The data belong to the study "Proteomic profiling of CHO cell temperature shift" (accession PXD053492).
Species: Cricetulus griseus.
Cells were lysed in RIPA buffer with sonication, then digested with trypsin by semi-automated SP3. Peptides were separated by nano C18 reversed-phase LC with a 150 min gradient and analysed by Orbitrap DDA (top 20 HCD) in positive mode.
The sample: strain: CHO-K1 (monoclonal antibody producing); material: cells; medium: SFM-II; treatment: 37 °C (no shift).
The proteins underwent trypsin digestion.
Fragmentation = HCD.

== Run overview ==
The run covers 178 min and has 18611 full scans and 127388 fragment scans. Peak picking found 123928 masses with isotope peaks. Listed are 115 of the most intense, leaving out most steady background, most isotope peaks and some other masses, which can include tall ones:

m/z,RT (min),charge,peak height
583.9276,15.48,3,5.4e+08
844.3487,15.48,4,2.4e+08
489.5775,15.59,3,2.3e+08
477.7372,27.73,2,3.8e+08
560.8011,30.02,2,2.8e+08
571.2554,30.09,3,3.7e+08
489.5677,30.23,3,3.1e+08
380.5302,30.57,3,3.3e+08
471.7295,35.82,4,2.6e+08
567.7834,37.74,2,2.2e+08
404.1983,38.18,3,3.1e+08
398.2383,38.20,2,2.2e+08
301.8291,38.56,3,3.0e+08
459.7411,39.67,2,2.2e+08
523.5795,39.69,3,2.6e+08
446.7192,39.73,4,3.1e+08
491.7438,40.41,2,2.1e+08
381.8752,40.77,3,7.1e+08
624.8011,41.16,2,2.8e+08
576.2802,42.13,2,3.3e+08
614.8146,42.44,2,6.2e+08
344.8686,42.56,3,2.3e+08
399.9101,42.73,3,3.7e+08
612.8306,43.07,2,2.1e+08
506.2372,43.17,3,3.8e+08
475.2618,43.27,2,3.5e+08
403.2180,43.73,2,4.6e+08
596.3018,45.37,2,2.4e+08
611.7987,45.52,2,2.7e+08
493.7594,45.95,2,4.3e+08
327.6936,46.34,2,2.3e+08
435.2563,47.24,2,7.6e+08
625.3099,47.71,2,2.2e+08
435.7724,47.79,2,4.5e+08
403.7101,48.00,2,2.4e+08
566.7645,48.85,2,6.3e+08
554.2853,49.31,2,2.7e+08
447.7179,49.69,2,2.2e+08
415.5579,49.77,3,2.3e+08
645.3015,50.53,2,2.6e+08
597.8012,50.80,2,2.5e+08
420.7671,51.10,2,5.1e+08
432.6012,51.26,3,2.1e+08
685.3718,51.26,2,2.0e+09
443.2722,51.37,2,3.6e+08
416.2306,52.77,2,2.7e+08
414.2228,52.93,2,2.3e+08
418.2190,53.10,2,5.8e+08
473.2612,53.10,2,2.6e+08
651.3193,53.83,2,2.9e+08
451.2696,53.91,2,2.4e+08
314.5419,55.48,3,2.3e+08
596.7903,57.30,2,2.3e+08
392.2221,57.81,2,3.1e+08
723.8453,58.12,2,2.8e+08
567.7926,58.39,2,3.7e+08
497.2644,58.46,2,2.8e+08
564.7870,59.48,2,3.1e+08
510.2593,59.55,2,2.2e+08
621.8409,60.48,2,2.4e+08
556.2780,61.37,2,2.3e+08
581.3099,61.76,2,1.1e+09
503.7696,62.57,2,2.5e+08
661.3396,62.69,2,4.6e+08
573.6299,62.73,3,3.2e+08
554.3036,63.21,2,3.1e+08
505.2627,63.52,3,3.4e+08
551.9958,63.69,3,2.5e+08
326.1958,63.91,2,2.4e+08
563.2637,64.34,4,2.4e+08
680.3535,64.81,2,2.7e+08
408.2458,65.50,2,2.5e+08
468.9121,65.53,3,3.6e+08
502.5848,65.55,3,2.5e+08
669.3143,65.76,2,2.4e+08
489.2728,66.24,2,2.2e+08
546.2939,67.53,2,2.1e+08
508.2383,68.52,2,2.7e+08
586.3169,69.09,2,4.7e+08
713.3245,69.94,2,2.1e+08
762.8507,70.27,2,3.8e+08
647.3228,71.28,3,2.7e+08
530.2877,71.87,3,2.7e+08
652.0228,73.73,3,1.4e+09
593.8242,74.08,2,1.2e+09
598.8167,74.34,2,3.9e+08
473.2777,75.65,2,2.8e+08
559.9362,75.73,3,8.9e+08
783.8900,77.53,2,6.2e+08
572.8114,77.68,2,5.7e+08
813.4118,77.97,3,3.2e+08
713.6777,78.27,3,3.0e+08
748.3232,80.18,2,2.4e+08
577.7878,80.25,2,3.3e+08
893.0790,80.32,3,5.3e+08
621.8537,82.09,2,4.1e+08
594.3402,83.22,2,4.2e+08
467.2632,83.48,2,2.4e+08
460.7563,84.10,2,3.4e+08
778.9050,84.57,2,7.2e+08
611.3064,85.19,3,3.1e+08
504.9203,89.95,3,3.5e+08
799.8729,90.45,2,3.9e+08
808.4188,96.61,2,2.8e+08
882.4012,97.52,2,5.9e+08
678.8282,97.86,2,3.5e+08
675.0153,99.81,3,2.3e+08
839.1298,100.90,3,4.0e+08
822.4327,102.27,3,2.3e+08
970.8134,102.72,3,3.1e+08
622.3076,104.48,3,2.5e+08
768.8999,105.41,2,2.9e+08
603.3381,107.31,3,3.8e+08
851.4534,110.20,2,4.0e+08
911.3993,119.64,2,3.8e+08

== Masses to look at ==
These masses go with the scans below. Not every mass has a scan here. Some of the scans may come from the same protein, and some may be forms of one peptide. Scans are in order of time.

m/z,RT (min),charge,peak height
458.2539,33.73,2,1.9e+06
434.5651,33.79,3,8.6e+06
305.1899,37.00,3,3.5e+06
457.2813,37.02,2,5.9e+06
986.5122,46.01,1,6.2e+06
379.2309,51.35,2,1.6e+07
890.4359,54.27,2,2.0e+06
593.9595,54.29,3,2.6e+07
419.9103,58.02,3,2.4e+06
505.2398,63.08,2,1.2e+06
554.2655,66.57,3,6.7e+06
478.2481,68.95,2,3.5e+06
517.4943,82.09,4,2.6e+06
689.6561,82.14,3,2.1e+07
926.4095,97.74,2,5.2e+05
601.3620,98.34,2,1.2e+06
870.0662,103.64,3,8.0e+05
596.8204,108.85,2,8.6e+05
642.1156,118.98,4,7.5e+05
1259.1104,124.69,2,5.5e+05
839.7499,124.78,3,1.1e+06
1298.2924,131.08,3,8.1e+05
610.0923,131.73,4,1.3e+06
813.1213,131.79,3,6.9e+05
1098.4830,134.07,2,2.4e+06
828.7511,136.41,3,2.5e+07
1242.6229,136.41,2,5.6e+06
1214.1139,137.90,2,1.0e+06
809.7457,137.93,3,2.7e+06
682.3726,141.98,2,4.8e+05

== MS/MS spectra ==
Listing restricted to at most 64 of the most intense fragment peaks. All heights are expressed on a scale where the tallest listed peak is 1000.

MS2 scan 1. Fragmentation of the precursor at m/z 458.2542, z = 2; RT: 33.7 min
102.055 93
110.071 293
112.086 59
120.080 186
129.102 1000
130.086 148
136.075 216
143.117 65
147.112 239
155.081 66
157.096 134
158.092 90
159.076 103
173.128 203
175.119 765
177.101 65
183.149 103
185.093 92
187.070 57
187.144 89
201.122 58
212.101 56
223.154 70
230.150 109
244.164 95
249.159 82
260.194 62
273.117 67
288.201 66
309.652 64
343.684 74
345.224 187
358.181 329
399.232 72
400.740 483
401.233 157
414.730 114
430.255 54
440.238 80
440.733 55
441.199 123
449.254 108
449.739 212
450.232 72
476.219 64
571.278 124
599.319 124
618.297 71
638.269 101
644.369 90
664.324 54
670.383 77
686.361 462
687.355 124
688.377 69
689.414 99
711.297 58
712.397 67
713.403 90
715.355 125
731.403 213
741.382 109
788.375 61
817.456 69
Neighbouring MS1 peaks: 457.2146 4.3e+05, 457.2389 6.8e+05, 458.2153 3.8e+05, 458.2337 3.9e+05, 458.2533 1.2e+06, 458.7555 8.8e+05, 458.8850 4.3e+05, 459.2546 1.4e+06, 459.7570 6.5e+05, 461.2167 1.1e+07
Assignment: DAIRDGLR, 70%; DALRDGLR, 30%
Mass alone cannot separate the I and L versions.
Peak annotations, taking the likeliest candidate: y1 at 175.119, y7²⁺ at 400.740, precursor-NH3²⁺ at 449.739, y3 at 345.224, y5-NH3 at 599.319, b5 at 571.278, b7 at 741.382, a2 at 159.076, y1-NH3 at 158.092, y6-NH3 at 712.397, y2 at 288.201, immonium R-NH3 at 112.086, b2 at 187.070

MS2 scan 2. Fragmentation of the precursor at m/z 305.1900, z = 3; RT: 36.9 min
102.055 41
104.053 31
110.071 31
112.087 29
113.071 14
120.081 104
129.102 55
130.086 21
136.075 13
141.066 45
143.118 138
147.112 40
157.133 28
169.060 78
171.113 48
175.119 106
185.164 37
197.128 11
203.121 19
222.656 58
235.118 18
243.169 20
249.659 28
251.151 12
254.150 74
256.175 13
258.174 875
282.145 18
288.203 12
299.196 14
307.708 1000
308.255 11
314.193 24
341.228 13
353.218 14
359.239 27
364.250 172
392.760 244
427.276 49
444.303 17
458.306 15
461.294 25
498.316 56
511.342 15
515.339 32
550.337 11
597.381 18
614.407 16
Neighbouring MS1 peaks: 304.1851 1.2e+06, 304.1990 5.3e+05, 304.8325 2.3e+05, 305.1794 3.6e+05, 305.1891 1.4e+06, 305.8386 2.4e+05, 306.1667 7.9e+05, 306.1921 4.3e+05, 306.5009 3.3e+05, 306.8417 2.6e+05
Assignment: EGIVALRR, 99%
Peak annotations: y5²⁺ at 307.708, y4²⁺ at 258.174, y7²⁺ at 392.760, y6²⁺ at 364.250, int. GI-CO at 143.118, y1 at 175.119, b2-H2O at 169.060, y3²⁺ at 222.656, y4-NH3 at 498.316, y3-NH3 at 427.276, int. GI at 171.113, a1 at 102.055, y4 at 515.339, immonium R-NH3 at 112.087, y4-NH3²⁺ at 249.659, y2-NH3 at 314.193, y6³⁺ at 243.169, y5-NH3 at 597.381, b3-H2O at 282.145, y3 at 444.303, y5 at 614.407, y5-NH3²⁺ at 299.196, int. ALR at 341.228

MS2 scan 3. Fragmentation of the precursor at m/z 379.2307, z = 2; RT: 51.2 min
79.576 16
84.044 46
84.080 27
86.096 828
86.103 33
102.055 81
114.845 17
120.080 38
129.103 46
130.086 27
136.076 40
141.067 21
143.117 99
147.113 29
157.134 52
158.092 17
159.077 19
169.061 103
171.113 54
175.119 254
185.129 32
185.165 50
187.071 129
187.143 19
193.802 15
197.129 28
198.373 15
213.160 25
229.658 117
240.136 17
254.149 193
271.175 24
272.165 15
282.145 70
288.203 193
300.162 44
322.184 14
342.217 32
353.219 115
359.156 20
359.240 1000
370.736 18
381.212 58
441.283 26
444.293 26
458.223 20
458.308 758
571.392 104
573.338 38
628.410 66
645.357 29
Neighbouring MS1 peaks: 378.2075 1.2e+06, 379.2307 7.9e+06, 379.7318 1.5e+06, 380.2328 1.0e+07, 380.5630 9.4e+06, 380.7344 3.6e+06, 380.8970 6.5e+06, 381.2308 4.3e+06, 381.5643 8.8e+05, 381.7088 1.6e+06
Relative to scan 2, the neutral mass is about 156.10 Da lighter. Recurring here: that scan's y1. Shifted by that mass, divided by the ion's charge: that scan's y3 to 288.203 (y2 here), y4 to 359.240 (y3 here), y5 to 458.308 (y4 here), y5²⁺ to 229.658 (y4²⁺ here).
Assignment: EGIVALR, 85%; EGLVALR, 15%
Mass alone cannot separate the I and L versions.
Peak annotations, taking the likeliest candidate: y3 at 359.240, immonium L/I at 86.096, y4 at 458.308, y1 at 175.119, y2 at 288.203, b2 at 187.071, y4²⁺ at 229.658, y5 at 571.392, b2-H2O at 169.061, int. GI-CO at 143.117, a1 at 102.055, b3-H2O at 282.145, y6 at 628.410, b4-H2O at 381.212, int. GI at 171.113, int. AL-CO at 157.134, int. IV-CO at 185.165, immonium E-H2O at 84.044, y3-NH3 at 342.217, int. AL at 185.129, y4-NH3 at 441.283, int. IV at 213.160, y2-NH3 at 271.175, a2 at 159.077, y1-NH3 at 158.092

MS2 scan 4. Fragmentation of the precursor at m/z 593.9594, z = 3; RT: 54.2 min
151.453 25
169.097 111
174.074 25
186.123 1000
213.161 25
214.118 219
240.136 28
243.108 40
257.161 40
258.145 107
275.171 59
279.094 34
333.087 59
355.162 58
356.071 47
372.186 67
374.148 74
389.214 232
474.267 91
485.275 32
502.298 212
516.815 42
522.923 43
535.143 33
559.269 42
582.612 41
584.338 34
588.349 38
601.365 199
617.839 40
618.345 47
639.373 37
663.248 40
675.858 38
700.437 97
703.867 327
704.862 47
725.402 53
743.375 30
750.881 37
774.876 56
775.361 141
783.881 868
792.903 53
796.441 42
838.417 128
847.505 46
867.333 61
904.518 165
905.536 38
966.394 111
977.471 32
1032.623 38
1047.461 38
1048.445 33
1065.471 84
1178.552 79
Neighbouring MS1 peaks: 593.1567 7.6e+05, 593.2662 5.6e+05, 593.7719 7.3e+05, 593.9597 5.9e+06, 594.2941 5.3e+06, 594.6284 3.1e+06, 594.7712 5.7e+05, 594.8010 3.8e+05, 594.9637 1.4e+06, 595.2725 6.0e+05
Assignment: NVC(+57.02)GDSDKGFVVINQK, 99%
Peak annotations: a2 at 186.123, y14²⁺ at 783.881, y13²⁺ at 703.867, y3 at 389.214, b2 at 214.118, y4 at 502.298, y5 at 601.365, y8 at 904.518, y14-NH3²⁺ at 775.361, y2-NH3 at 258.145, y6 at 700.437, b3 at 374.148, y3-NH3 at 372.186, y2 at 275.171, int. C(+57.02)GD at 333.087, y14-H2O²⁺ at 774.876, y11²⁺ isotope at 618.345, y7 at 847.505, y14³⁺ at 522.923, y9²⁺ at 516.815, int. NQ at 243.108, y11²⁺ at 617.839, y2-H2O at 257.161, y9 at 1032.623, y5-NH3 at 584.338, y4-NH3 at 485.275, int. VI at 213.161

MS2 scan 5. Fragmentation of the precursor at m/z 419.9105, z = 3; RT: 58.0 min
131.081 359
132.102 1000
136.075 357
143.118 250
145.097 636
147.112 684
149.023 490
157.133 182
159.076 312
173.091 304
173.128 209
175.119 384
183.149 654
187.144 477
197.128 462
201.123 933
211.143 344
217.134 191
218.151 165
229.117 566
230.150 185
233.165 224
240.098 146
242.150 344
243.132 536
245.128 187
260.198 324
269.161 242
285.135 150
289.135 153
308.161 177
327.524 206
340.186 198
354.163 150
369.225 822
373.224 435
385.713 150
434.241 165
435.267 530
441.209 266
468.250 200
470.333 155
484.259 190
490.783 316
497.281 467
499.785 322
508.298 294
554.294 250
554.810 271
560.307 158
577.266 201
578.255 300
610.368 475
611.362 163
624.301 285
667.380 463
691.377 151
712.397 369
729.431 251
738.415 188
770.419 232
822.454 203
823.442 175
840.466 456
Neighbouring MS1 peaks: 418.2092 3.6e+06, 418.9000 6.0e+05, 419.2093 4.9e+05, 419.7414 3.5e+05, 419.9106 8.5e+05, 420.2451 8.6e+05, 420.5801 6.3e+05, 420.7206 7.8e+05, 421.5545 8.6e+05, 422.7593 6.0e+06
Assignment: GTKPFKPLEQL, 65%
Peak annotations: y1 at 132.102, y2-NH3 at 243.132, b8²⁺ at 435.267, a2 at 131.081, y2-H2O at 242.150, b9²⁺ at 499.785, b9-H2O²⁺ at 490.783, b2 at 159.076, b10-H2O²⁺ at 554.810, b3-H2O at 269.161, b7-H2O at 738.415

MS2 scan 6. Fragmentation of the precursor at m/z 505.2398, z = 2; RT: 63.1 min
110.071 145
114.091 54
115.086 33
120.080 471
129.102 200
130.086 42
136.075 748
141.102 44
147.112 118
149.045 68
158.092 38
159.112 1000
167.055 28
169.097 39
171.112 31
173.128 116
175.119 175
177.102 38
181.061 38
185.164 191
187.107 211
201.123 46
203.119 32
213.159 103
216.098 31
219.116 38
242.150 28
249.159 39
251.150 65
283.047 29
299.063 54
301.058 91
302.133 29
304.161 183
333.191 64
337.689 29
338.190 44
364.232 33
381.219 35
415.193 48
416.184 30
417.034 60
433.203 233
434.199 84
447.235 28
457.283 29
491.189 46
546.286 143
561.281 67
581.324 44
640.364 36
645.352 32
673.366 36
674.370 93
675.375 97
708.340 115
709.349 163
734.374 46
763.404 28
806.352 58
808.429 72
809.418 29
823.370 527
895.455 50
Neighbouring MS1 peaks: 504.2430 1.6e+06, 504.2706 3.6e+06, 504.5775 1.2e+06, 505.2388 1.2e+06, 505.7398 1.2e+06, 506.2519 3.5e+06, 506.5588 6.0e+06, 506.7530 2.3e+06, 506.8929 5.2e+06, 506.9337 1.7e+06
Assignment: SVDFNNWK, 99%
Peak annotations: a2 at 159.112, y6 at 823.370, immonium F at 120.080, b2 at 187.107, y1-H2O at 129.102, y1 at 147.112, y5 at 708.340, y4 at 561.281, y2 at 333.191, y6-NH3 at 806.352, int. DFNN at 491.189, y1-NH3 at 130.086, b2-H2O at 169.097, b3 at 302.133, y3 at 447.235

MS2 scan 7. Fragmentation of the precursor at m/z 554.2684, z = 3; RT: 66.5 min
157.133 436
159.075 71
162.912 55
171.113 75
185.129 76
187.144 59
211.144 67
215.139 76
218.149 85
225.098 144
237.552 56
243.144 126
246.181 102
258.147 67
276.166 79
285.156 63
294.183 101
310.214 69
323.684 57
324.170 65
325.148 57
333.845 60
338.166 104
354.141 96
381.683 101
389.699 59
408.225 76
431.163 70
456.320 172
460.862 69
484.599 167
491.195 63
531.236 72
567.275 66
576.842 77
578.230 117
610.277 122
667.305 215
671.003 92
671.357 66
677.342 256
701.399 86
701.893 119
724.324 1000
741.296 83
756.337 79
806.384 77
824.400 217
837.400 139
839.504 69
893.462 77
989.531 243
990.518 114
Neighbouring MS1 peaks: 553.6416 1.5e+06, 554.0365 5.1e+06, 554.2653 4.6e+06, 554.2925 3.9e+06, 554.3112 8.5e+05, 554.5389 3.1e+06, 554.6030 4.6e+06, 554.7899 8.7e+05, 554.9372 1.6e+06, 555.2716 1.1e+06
Assignment: SKLTFSC(+57.02)LGGSDNFK, 90%
Peak annotations: y7 at 724.324, b7 at 824.400, y6 at 667.305, y8 at 837.400, y5 at 610.277, y2 at 294.183, b7-H2O at 806.384, y3 at 408.225, b6-NH3²⁺ at 324.170, y6-H2O²⁺ at 325.148, b6-H2O²⁺ at 323.684

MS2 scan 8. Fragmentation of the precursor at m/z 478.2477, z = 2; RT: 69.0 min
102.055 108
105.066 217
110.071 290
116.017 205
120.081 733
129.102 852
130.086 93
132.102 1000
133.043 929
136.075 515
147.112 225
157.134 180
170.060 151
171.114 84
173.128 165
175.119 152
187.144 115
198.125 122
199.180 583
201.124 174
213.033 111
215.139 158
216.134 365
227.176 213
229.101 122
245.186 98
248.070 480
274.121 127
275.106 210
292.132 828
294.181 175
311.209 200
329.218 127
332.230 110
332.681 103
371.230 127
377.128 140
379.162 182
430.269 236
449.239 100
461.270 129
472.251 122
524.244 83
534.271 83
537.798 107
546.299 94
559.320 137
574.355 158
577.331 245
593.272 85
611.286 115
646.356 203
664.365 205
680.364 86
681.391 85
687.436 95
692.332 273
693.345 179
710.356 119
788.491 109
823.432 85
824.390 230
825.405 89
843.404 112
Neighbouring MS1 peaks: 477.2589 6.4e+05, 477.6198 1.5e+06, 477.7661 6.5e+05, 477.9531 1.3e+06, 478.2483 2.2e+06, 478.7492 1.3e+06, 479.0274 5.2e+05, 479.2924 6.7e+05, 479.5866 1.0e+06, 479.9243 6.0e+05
Assignment: SKLTFSC(+57.02)L, 99%
Peak annotations: y1 at 132.102, immonium C(cam) at 133.043, y2 at 292.132, immonium F at 120.081, b2 at 216.134, b5 at 577.331, b4 at 430.269, b7 at 824.390, b6 at 664.365, b6-H2O at 646.356, b3-H2O at 311.209, y3 at 379.162, b5-H2O at 559.320, b3 at 329.218, y2-H2O at 274.121, b2-H2O at 198.125, b6²⁺ at 332.681, int. LTFS at 449.239

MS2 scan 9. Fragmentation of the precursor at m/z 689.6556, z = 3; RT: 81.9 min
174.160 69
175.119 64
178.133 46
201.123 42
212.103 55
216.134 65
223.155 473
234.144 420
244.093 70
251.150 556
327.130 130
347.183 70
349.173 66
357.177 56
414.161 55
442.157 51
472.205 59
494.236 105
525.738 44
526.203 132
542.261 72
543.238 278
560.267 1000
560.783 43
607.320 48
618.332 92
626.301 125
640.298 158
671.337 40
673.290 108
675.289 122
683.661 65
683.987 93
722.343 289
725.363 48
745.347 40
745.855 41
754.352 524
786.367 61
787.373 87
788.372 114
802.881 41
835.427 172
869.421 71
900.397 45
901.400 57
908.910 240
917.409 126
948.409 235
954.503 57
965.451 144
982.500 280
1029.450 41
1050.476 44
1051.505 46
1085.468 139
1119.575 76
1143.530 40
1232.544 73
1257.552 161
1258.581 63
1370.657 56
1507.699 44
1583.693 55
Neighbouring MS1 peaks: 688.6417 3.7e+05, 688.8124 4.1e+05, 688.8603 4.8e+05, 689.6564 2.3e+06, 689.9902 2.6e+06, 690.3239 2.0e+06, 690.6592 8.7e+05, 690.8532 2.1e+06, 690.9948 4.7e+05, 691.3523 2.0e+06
Assignment: HLNEIDLFHC(+57.02)IDPNDSK, 99%
Peak annotations: y5 at 560.267, b2 at 251.150, b12²⁺ at 754.352, a2 at 223.155, y2 at 234.144, b6 at 722.343, b8 at 982.500, y9²⁺ at 543.238, y15²⁺ at 908.910, y8 at 948.409, b7 at 835.427, b10²⁺ at 640.298, y16²⁺ at 965.451, y9 at 1085.468, int. DPN at 327.130, b15²⁺ at 917.409, y6 at 675.289, y7 at 788.372, b4 at 494.236, precursor-NH3³⁺ at 683.987, y13²⁺ at 787.373, y10 at 1232.544, y5-H2O at 542.261, b3-H2O at 347.183, int. NE at 244.093, y3 at 349.173, precursor-H2O³⁺ at 683.661, y2-H2O at 216.134, int. NEID at 472.205, a8 at 954.503, int. LNE at 357.177, int. PN at 212.103, int. PNDS at 414.161, int. DPND at 442.157, b5 at 607.320, y15-NH3²⁺ at 900.397, b12 at 1507.699, b12-H2O²⁺ isotope at 745.855, b13²⁺ at 802.881, b12-H2O²⁺ at 745.347

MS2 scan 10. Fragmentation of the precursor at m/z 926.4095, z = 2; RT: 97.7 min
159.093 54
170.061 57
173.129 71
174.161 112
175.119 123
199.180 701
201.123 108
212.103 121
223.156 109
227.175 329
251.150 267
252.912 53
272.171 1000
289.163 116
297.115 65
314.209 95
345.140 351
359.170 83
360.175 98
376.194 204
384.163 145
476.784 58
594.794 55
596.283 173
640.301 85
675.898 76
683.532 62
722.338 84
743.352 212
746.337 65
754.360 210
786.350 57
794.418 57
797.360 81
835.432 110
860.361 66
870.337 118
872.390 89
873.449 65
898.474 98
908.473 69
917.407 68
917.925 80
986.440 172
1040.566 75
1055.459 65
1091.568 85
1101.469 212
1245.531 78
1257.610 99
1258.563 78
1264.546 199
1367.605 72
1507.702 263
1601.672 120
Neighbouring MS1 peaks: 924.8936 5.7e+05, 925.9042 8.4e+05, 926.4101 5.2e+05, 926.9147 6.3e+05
Relative to scan 9, this peptide measures about 215.14 Da lighter. Recurring here: scan 9's b2, b6, b7, b10²⁺, b12 and b12²⁺. Shifted by that mass: scan 9's y9 to 870.337 (y7 here).
Assignment: HLNEIDLFHC(+57.02)IDPND, 90%
Peak annotations: y3 at 345.140, b2 at 251.150, b12 at 1507.702, b12²⁺ at 754.360, y13 at 1601.672, y7 at 870.337, b7 at 835.432, a2 at 223.156, b10²⁺ at 640.301, b6 at 722.338, y10 at 1245.531, precursor-H2O²⁺ at 917.407

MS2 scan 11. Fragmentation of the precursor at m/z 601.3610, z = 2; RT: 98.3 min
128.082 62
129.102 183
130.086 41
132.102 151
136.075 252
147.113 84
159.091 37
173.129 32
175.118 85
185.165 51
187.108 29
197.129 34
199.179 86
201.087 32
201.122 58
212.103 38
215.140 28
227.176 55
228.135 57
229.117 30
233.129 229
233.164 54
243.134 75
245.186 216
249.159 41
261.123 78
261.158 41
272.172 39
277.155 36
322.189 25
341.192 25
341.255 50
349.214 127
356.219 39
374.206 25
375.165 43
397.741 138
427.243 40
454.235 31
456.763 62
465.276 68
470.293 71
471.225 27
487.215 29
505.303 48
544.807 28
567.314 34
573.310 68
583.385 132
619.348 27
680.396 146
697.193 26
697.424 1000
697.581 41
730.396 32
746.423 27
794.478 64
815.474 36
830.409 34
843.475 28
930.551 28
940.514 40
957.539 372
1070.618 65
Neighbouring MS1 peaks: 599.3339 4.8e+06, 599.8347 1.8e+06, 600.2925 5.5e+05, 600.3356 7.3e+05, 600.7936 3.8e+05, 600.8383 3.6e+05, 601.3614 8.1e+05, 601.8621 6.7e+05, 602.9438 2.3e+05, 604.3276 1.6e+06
Assignment: KVLASKNTDLI, 40%
Peak annotations: b9 at 957.539, y2 at 245.186, y1 at 132.102, b10 at 1070.618, y2-H2O at 227.176, b3 at 341.255, b9-NH3 at 940.514

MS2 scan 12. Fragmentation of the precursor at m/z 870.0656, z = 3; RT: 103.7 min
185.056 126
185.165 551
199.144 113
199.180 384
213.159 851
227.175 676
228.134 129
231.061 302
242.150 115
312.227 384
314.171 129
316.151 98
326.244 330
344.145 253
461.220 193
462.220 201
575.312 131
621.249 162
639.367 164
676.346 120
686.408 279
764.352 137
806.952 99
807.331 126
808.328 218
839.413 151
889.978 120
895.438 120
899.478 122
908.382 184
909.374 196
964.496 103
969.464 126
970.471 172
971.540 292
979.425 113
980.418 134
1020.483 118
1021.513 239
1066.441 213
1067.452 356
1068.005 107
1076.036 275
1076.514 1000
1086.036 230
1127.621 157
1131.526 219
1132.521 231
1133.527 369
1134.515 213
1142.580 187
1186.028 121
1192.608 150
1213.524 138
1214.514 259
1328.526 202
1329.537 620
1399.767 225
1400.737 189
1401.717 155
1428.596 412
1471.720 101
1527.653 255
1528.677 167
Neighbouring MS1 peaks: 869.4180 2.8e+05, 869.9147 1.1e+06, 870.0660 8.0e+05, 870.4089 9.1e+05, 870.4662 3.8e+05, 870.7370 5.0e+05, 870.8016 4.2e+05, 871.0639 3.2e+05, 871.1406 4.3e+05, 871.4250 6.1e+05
Assignment: DDLNPDC(+57.02)LGHAGLVYEYTLGEEK, 90%
Peak annotations: b2 at 231.061, b3 at 344.145, y9 isotope at 1132.521, y9 at 1131.526, y4 at 462.220, y7 at 839.413, y5 at 575.312, y6 at 676.346, y13 at 1471.720, a3 at 316.151

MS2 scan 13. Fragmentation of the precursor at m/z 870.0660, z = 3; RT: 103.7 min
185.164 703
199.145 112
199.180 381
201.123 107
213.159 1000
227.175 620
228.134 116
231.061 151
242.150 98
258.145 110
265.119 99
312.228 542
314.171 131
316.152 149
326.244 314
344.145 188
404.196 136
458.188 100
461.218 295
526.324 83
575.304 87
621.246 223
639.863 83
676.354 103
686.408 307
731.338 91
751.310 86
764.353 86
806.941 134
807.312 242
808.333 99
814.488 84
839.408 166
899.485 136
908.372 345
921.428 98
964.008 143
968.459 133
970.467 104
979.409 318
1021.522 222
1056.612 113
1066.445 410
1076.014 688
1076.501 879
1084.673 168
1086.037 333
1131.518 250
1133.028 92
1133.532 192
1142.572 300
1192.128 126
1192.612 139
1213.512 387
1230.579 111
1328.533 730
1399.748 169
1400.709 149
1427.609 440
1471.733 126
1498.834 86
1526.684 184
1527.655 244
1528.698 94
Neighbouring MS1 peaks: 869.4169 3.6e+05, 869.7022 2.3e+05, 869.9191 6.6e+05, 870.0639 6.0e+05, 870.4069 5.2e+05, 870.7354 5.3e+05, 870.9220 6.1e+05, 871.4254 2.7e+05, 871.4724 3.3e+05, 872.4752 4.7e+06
Same precursor as scan 12 and at about the same time. Shared peaks include scan 12's b2, b3, y5, y6, y7, y9 and y13.
Assignment: DDLNPDC(+57.02)LGHAGLVYEYTLGEEK, 99%
Peak annotations: y19²⁺ at 1076.014, y9 at 1131.518, y20²⁺ isotope at 1133.532, b3 at 344.145, y7 at 839.408, b2 at 231.061, y12 at 1400.709, a3 at 316.152, y8 at 968.459, y13 at 1471.733, y10 at 1230.579, y2-H2O at 258.145, y6 at 676.354, b4 at 458.188, y20²⁺ at 1133.028, y5 at 575.304

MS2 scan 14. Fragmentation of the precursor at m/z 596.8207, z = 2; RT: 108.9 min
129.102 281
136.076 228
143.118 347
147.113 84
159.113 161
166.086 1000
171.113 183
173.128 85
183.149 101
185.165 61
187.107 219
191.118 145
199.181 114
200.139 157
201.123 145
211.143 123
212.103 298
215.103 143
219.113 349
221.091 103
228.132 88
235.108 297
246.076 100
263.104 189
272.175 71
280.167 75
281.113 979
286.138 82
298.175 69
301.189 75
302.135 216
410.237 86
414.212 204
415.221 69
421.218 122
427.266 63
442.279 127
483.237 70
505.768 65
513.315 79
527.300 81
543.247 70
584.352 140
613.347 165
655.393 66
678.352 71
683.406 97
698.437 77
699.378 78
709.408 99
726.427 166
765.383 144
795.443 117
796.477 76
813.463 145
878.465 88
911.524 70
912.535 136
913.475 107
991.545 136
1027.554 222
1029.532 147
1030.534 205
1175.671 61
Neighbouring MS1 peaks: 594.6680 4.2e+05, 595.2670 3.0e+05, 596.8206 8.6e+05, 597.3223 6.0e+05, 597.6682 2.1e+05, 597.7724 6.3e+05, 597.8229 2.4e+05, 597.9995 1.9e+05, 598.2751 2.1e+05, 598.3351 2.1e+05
Assignment: AKLNWLSVDF, 99%
Peak annotations: y1 at 166.086, y2 at 281.113, b9 at 1027.554, int. SVD at 302.135, int. LNW at 414.212, y2-H2O at 263.104, b6 at 726.427, b5 at 613.347, b2 at 200.139, b7 at 813.463, b8 at 912.535, b7-H2O at 795.443, b6-NH3 at 709.408, b4-NH3 at 410.237, int. LNWL at 527.300, a6 at 698.437, int. LSVD at 415.221, b5-H2O²⁺ at 298.175, b9-NH3²⁺ at 505.768, b4 at 427.266

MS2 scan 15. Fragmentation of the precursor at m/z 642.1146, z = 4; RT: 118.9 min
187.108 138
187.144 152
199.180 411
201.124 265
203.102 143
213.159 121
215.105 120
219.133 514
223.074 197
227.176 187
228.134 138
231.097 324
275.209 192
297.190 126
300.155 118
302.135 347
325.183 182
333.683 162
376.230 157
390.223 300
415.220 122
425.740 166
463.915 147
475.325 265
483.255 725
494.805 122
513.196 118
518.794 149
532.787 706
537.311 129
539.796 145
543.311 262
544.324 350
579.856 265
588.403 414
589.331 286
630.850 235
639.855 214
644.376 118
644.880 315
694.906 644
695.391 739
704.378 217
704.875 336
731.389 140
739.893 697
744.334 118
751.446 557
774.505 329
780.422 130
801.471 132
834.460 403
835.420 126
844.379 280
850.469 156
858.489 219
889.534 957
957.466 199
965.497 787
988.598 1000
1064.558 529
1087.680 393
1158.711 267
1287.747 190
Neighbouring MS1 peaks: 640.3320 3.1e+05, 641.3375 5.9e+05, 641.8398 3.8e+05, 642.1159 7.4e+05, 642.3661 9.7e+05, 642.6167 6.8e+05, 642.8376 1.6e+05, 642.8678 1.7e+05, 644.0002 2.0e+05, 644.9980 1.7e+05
Assignment: TKVHAELADVLTEAVVDSVLSIKK, 99%
Peak annotations: y9 at 988.598, y8 at 889.534, b9 at 965.497, b9²⁺ at 483.255, b10²⁺ at 532.787, b14²⁺ at 739.893, y13²⁺ at 694.906, y14²⁺ at 751.446, b10 at 1064.558, y5 at 588.403, y10 at 1087.680, int. TEA at 302.135, b13²⁺ isotope at 704.875, y7 at 774.505, int. TE at 231.097, b7²⁺ at 390.223, b11²⁺ at 589.331, y11 at 1158.711, int. LS at 201.124, y4 at 475.325, y11²⁺ at 579.856, b12-H2O²⁺ at 630.850, y16²⁺ at 858.489, b13²⁺ at 704.378, b12²⁺ at 639.855, y2 at 275.209, y12 at 1287.747, b8²⁺ at 425.740, b6²⁺ at 333.683, b8 at 850.469, int. TE-CO at 203.102, b14-NH3²⁺ at 731.389, int. SV at 187.108, b15-H2O²⁺ at 780.422, b5 at 537.311, int. LTEA at 415.220, y9²⁺ at 494.805, int. VL at 213.159, int. LAD at 300.155, y12²⁺ at 644.376

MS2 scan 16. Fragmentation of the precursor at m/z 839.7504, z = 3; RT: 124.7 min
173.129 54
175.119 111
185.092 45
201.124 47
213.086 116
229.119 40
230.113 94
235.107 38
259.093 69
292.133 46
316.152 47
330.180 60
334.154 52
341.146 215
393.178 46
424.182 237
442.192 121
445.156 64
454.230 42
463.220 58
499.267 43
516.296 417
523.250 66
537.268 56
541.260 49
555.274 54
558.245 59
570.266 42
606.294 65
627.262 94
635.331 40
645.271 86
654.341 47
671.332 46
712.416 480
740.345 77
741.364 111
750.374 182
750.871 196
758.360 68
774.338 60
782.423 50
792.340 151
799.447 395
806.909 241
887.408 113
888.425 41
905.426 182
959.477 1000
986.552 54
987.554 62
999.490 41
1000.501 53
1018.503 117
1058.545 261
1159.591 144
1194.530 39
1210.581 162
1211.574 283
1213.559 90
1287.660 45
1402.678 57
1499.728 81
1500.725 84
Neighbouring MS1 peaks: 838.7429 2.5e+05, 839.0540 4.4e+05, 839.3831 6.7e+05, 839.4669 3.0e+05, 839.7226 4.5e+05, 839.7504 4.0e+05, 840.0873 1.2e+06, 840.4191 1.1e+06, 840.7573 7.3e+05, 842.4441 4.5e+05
Assignment: FSLDEEAILPDQTVC(+57.02)SPVPMLR, 99%
Peak annotations: y8 at 959.477, y6 at 712.416, y4 at 516.296, y7 at 799.447, y9 at 1058.545, y14²⁺ at 806.909, int. PDQ at 341.146, y13²⁺ isotope at 750.871, b8 at 905.426, y13²⁺ at 750.374, b7 at 792.340, y10 at 1159.591, int. PDQT at 442.192, b9 at 1018.503, int. PD at 213.086, b8-H2O at 887.408, y13-H2O²⁺ at 741.364, y1 at 175.119, int. QT at 230.113, y13 isotope at 1500.725, y13 at 1499.728, int. EE at 259.093, int. DEEA at 445.156, b3-H2O at 330.180, b4 at 463.220, y12 at 1402.678, int. SL-CO at 173.129, b9-H2O at 1000.501, y7-NH3 at 782.423, int. PDQTV at 541.260, int. SL at 201.124, int. SLD at 316.152, y11 at 1287.660, int. SP at 185.092, y4-NH3 at 499.267, int. LPDQ at 454.230, y11-H2O²⁺ at 635.331, int. LD at 229.119, b2 at 235.107

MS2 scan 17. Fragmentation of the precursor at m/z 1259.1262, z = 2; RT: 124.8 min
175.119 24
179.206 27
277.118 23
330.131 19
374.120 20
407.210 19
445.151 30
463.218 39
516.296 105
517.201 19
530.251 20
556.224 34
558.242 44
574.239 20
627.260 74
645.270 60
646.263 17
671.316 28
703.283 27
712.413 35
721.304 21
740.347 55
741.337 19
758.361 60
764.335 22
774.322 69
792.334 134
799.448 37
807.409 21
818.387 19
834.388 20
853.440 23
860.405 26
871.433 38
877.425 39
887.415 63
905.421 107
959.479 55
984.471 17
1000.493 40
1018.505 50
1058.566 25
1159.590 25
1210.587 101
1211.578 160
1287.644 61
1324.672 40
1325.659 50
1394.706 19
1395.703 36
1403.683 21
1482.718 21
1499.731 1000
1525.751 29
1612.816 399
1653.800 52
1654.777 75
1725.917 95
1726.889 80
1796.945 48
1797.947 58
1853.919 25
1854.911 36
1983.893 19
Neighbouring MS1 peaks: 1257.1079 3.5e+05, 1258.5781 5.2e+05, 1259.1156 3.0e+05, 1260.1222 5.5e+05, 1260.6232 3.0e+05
The same neutral mass as scan 16, at another charge and at about the same time. Recurring here: scan 16's y1, y4, y6, y7, y8, y10, y11 and y13.
Assignment: FSLDEEAILPDQTVC(+57.02)SPVPMLR, 90%
Peak annotations: y13 at 1499.731, y14 at 1612.816, b7 at 792.334, b8 at 905.421, y4 at 516.296, y15 at 1725.917, b7-H2O at 774.322, b8-H2O at 887.415, y11 at 1287.644, y16 isotope at 1797.947, y8 at 959.479, b9 at 1018.505, y16 at 1796.945, b9-H2O at 1000.493, b4 at 463.218, a8 at 877.425, y7 at 799.448, y6 at 712.413, b6-H2O at 703.283, y10 at 1159.590, y1 at 175.119, y13-NH3 at 1482.718, b6 at 721.304, int. DEE at 374.120, int. EEA at 330.131

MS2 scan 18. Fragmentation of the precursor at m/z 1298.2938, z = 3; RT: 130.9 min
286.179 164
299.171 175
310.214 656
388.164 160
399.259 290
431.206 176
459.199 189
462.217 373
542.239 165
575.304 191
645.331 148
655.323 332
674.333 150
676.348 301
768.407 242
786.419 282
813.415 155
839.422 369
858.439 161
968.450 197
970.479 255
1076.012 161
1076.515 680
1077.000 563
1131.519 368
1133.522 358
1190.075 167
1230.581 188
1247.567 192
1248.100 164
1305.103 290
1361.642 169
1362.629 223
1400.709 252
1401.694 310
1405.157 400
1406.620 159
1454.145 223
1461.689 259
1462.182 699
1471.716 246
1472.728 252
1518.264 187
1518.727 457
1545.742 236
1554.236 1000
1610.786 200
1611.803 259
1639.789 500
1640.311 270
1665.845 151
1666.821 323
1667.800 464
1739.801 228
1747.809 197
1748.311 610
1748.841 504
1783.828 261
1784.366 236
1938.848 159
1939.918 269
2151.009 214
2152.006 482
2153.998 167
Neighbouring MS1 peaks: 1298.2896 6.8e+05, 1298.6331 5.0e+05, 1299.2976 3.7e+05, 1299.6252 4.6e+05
Assignment: none found

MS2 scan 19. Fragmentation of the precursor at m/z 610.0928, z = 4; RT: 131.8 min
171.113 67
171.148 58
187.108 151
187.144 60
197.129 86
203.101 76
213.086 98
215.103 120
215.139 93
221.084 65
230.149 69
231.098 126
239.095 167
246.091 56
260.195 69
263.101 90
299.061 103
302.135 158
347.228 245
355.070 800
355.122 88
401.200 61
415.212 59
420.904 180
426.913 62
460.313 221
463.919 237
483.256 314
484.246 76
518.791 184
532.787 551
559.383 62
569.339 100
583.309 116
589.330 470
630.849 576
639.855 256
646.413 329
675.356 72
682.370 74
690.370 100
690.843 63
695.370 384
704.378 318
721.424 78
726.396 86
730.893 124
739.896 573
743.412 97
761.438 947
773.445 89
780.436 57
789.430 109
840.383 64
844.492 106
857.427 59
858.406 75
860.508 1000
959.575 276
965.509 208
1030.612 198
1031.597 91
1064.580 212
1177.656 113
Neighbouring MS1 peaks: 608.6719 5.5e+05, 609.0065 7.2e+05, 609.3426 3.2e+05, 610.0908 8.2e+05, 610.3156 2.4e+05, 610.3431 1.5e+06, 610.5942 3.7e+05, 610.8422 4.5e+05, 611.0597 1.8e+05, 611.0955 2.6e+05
Against scan 15, this peptide measures about 128.09 Da lighter. Shared peaks include scan 15's b9, b9²⁺, b10, b10²⁺, b11²⁺, b12²⁺, b13²⁺ and b14²⁺. Moved by the same mass: scan 15's y4 to 347.228 (y3 here), y5 to 460.313 (y4 here), y7 to 646.413 (y6 here), y8 to 761.438 (y7 here), y9 to 860.508 (y8 here).
Assignment: TKVHAELADVLTEAVVDSVLSIK, 99%
Peak annotations: y8 at 860.508, y7 at 761.438, y12²⁺ at 630.849, b14²⁺ at 739.896, b10²⁺ at 532.787, b11²⁺ at 589.330, b13-H2O²⁺ at 695.370, y6 at 646.413, b13²⁺ at 704.378, b9²⁺ at 483.256, y9 at 959.575, b12²⁺ at 639.855, y3 at 347.228, y4 at 460.313, b10 at 1064.580, b9 at 965.509, y10 at 1030.612, int. TEA at 302.135, int. SV at 187.108, int. TE at 231.098, b14-H2O²⁺ at 730.893, int. DV at 215.103, b11 at 1177.656, b15²⁺ at 789.430, int. TE-H2O at 213.086, int. LT at 215.139, int. LT-H2O at 197.129, int. TE-CO at 203.101, y2 at 260.195, b2 at 230.149, int. AV at 171.113, y5 at 559.383, int. TEAV at 401.200, int. LT-CO at 187.144

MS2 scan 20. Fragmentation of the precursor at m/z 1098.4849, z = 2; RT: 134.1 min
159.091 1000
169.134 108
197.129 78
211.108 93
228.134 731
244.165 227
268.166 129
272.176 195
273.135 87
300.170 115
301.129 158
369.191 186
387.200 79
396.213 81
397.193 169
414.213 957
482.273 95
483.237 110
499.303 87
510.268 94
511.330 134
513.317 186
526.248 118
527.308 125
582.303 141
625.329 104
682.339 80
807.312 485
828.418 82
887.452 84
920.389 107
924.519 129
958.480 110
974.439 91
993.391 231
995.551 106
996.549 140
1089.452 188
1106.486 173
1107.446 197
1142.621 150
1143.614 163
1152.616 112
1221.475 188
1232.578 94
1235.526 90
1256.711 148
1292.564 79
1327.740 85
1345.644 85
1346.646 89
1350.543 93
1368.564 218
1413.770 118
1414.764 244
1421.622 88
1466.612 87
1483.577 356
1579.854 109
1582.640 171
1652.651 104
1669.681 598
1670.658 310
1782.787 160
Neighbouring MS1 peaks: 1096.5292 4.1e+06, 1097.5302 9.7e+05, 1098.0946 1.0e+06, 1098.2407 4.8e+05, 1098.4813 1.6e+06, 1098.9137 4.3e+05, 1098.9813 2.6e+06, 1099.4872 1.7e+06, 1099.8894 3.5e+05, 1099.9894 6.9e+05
Assignment: LNWLSVDFNNWKDWEDD, 99%
Peak annotations: immonium W at 159.091, b3 at 414.213, b2 at 228.134, y13 at 1669.681, y6 at 807.312, y11 at 1483.577, y7 at 993.391, y10 at 1368.564, y8 at 1107.446, int. WL-CO at 272.176, y9 at 1221.475, int. WLS-H2O at 369.191, y12 at 1582.640, b3-NH3 at 397.193, y14 at 1782.787, int. NW at 301.129, b4 at 527.308, int. WL at 300.170, b8-NH3 at 958.480, y13-NH3 at 1652.651, b4-NH3 at 510.268, b2-NH3 at 211.108, y10-H2O at 1350.543, b15²⁺ at 974.439, a4 at 499.303, int. NW-CO at 273.135, b7 at 828.418, int. WLS at 387.200

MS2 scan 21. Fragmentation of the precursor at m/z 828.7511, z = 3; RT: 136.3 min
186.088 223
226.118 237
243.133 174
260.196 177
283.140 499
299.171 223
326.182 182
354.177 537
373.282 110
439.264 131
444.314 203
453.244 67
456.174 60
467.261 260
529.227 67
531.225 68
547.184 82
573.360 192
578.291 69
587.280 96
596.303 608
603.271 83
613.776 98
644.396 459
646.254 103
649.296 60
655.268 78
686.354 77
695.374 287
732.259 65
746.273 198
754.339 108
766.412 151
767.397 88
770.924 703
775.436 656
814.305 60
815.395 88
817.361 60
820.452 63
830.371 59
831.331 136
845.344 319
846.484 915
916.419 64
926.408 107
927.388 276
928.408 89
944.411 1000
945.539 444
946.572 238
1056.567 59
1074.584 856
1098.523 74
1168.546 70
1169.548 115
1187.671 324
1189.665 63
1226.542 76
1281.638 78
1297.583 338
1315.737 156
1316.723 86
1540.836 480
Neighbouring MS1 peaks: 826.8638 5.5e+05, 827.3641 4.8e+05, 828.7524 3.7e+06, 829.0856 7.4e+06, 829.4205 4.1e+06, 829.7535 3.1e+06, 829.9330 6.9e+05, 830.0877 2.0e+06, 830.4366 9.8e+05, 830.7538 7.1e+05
Assignment: NAIDDGC(+57.02)VVPGAGAIEVAMAEALIK, 99%
Peak annotations: b9 at 944.411, y8 at 846.484, y10 at 1074.584, y16²⁺ at 770.924, y7 at 775.436, int. PGAGA at 354.177, int. PGAG at 283.140, y16 at 1540.836, y6 at 644.396, y9 at 945.539, b14 at 1297.583, y11 at 1187.671, b8 at 845.344, b9-NH3 at 927.388, int. PGAGAI at 467.261, int. PGA at 226.118, b3 at 299.171, b2 at 186.088, y4 at 444.314, b7 at 746.273, y5 at 573.360, y2 at 260.196, int. IE at 243.133, y13 at 1315.737, y3 at 373.282, b9-H2O at 926.408, b13 at 1226.542, b5 at 529.227, a9 at 916.419, y17²⁺ at 820.452, y10-H2O at 1056.567

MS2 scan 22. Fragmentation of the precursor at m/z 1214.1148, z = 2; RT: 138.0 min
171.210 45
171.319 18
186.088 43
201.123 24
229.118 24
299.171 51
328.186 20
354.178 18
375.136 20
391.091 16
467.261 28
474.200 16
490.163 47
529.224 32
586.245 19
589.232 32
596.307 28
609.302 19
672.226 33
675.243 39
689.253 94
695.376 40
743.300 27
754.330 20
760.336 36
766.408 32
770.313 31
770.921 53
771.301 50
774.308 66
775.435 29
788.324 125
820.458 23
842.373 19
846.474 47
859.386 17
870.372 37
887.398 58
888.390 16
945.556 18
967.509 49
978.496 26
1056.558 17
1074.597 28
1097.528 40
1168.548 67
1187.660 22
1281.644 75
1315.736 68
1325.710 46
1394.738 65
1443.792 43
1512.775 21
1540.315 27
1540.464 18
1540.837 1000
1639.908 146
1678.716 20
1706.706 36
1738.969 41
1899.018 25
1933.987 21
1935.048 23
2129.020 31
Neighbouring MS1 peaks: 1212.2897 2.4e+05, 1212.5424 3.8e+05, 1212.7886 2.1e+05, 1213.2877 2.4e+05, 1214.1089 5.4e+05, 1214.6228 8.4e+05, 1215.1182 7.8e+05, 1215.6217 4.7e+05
Relative to scan 21, the neutral mass is about 57.02 Da lighter. Shared peaks include that scan's y8, y9, y10, y11, y13, y16, y16²⁺ and y17²⁺. Shifted by that mass: scan 21's b7 to 689.253, b8 to 788.324, b9 to 887.398.
Assignment: NAIDDGCVVPGAGAIEVAMAEALIK, 99%
Peak annotations: y16 at 1540.837, y17 at 1639.908, b8 at 788.324, b7 at 689.253, y13 at 1315.736, b9 at 887.398, y16²⁺ at 770.921, b3 at 299.171, b8-NH3 at 771.301, y8 at 846.474, y15 at 1443.792, b2 at 186.088, y18 at 1738.969, b9-NH3 at 870.372, b7-NH3 at 672.226, b5 at 529.224, b8-H2O at 770.313, y22 at 2129.020, y7 at 775.435, int. PGAGAI at 467.261, y10 at 1074.597, y20 at 1899.018, int. ID-CO at 201.123, int. ID at 229.118, y17²⁺ at 820.458, y11 at 1187.660, int. DGCV at 375.136, b6 at 586.245, y9 at 945.556, int. PGAGA at 354.178, y10-H2O at 1056.558, int. DDGC at 391.091

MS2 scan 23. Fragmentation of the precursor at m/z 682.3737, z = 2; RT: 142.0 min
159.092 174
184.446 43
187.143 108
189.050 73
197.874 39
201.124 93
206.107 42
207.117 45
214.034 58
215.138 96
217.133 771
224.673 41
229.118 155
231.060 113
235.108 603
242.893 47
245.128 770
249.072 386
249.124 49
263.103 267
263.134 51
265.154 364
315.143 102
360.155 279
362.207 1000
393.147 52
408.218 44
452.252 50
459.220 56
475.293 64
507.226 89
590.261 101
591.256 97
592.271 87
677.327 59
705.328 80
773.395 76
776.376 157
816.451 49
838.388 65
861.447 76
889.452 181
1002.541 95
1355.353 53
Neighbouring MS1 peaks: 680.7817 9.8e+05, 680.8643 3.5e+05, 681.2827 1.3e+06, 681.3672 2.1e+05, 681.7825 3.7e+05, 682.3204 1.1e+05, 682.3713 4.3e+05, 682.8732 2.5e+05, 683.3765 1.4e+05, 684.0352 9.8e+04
Assignment: YAWQGVALLPFV, 99%
Peak annotations: y3 at 362.207, b2 at 235.108, y2 at 265.154, b8 at 889.452, immonium W at 159.092, b7 at 776.376, b9 at 1002.541, b6 at 705.328, y4 at 475.293, a2 at 207.117

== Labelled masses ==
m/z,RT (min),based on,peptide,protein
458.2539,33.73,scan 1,DAIRDGLR (I or L uncertain),Cct6a
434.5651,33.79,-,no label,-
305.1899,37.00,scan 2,EGIVALRR,Cct6a
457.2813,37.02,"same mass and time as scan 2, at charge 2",EGIVALRR,Cct6a
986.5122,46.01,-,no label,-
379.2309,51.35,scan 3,EGIVALR,Cct6a
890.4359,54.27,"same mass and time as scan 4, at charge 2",NVC(+57.02)GDSDKGFVVINQK,Cct6a
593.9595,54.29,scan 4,NVC(+57.02)GDSDKGFVVINQK,Cct6a
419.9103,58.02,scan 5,GTKPFKPLEQL (uncertain),"Xrn2, if the peptide is right"
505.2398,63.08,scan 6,SVDFNNWK,Prostaglandin E synthase 3 (G3HRM9)
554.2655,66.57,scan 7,SKLTFSC(+57.02)LGGSDNFK,Prostaglandin E synthase 3 (G3HRM9)
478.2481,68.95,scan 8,SKLTFSC(+57.02)L,Prostaglandin E synthase 3 (G3HRM9)
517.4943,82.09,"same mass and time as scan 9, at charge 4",HLNEIDLFHC(+57.02)IDPNDSK,Prostaglandin E synthase 3 (G3HRM9)
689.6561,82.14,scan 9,HLNEIDLFHC(+57.02)IDPNDSK,Prostaglandin E synthase 3 (G3HRM9)
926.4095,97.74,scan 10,HLNEIDLFHC(+57.02)IDPND,Prostaglandin E synthase 3 (G3HRM9)
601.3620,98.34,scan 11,KVLASKNTDLI (only a guess),"Olfactory receptor 6C76 (G3IE18), if the peptide is right"
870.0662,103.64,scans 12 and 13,DDLNPDC(+57.02)LGHAGLVYEYTLGEEK,Cct6a
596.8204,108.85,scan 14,AKLNWLSVDF,Prostaglandin E synthase 3 (G3HRM9)
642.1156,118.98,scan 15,TKVHAELADVLTEAVVDSVLSIKK,Cct6a
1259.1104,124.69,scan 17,FSLDEEAILPDQTVC(+57.02)SPVPMLR,Xrn2
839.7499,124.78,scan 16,FSLDEEAILPDQTVC(+57.02)SPVPMLR,Xrn2
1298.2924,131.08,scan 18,no label,-
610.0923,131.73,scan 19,TKVHAELADVLTEAVVDSVLSIK,Cct6a
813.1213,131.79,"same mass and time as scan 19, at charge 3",TKVHAELADVLTEAVVDSVLSIK,Cct6a
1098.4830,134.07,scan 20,LNWLSVDFNNWKDWEDD,Prostaglandin E synthase 3 (G3HRM9)
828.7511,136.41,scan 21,NAIDDGC(+57.02)VVPGAGAIEVAMAEALIK,Cct6a
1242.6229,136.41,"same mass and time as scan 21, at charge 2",NAIDDGC(+57.02)VVPGAGAIEVAMAEALIK,Cct6a
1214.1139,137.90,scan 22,NAIDDGCVVPGAGAIEVAMAEALIK,Cct6a
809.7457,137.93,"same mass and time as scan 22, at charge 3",NAIDDGCVVPGAGAIEVAMAEALIK,Cct6a
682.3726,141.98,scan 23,YAWQGVALLPFV,Xrn2

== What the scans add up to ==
- Scans 1, 2, 3, 4, 12, 13, 15, 19, 21 and 22: 8 peptides of T-complex protein 1 subunit zeta (Cct6a, G3I2M1). These scans cover residues 158-181, 280-295, 308-315, 337-359, 389-396 and 400-424 of its 531 residues.
- Scans 6, 7, 8, 9, 10, 14 and 20: 7 peptides of Prostaglandin E synthase 3 (I79_013473, G3HRM9). These scans cover residues 33-64 and 93-111 of its 214 residues.
- Scans 16, 17 and 23: 2 peptides of 5'-3' exoribonuclease (Xrn2, A0A9J7JRX3). These scans cover residues 640-651 and 720-741 of its 948 residues. Scan 5 may belong here too.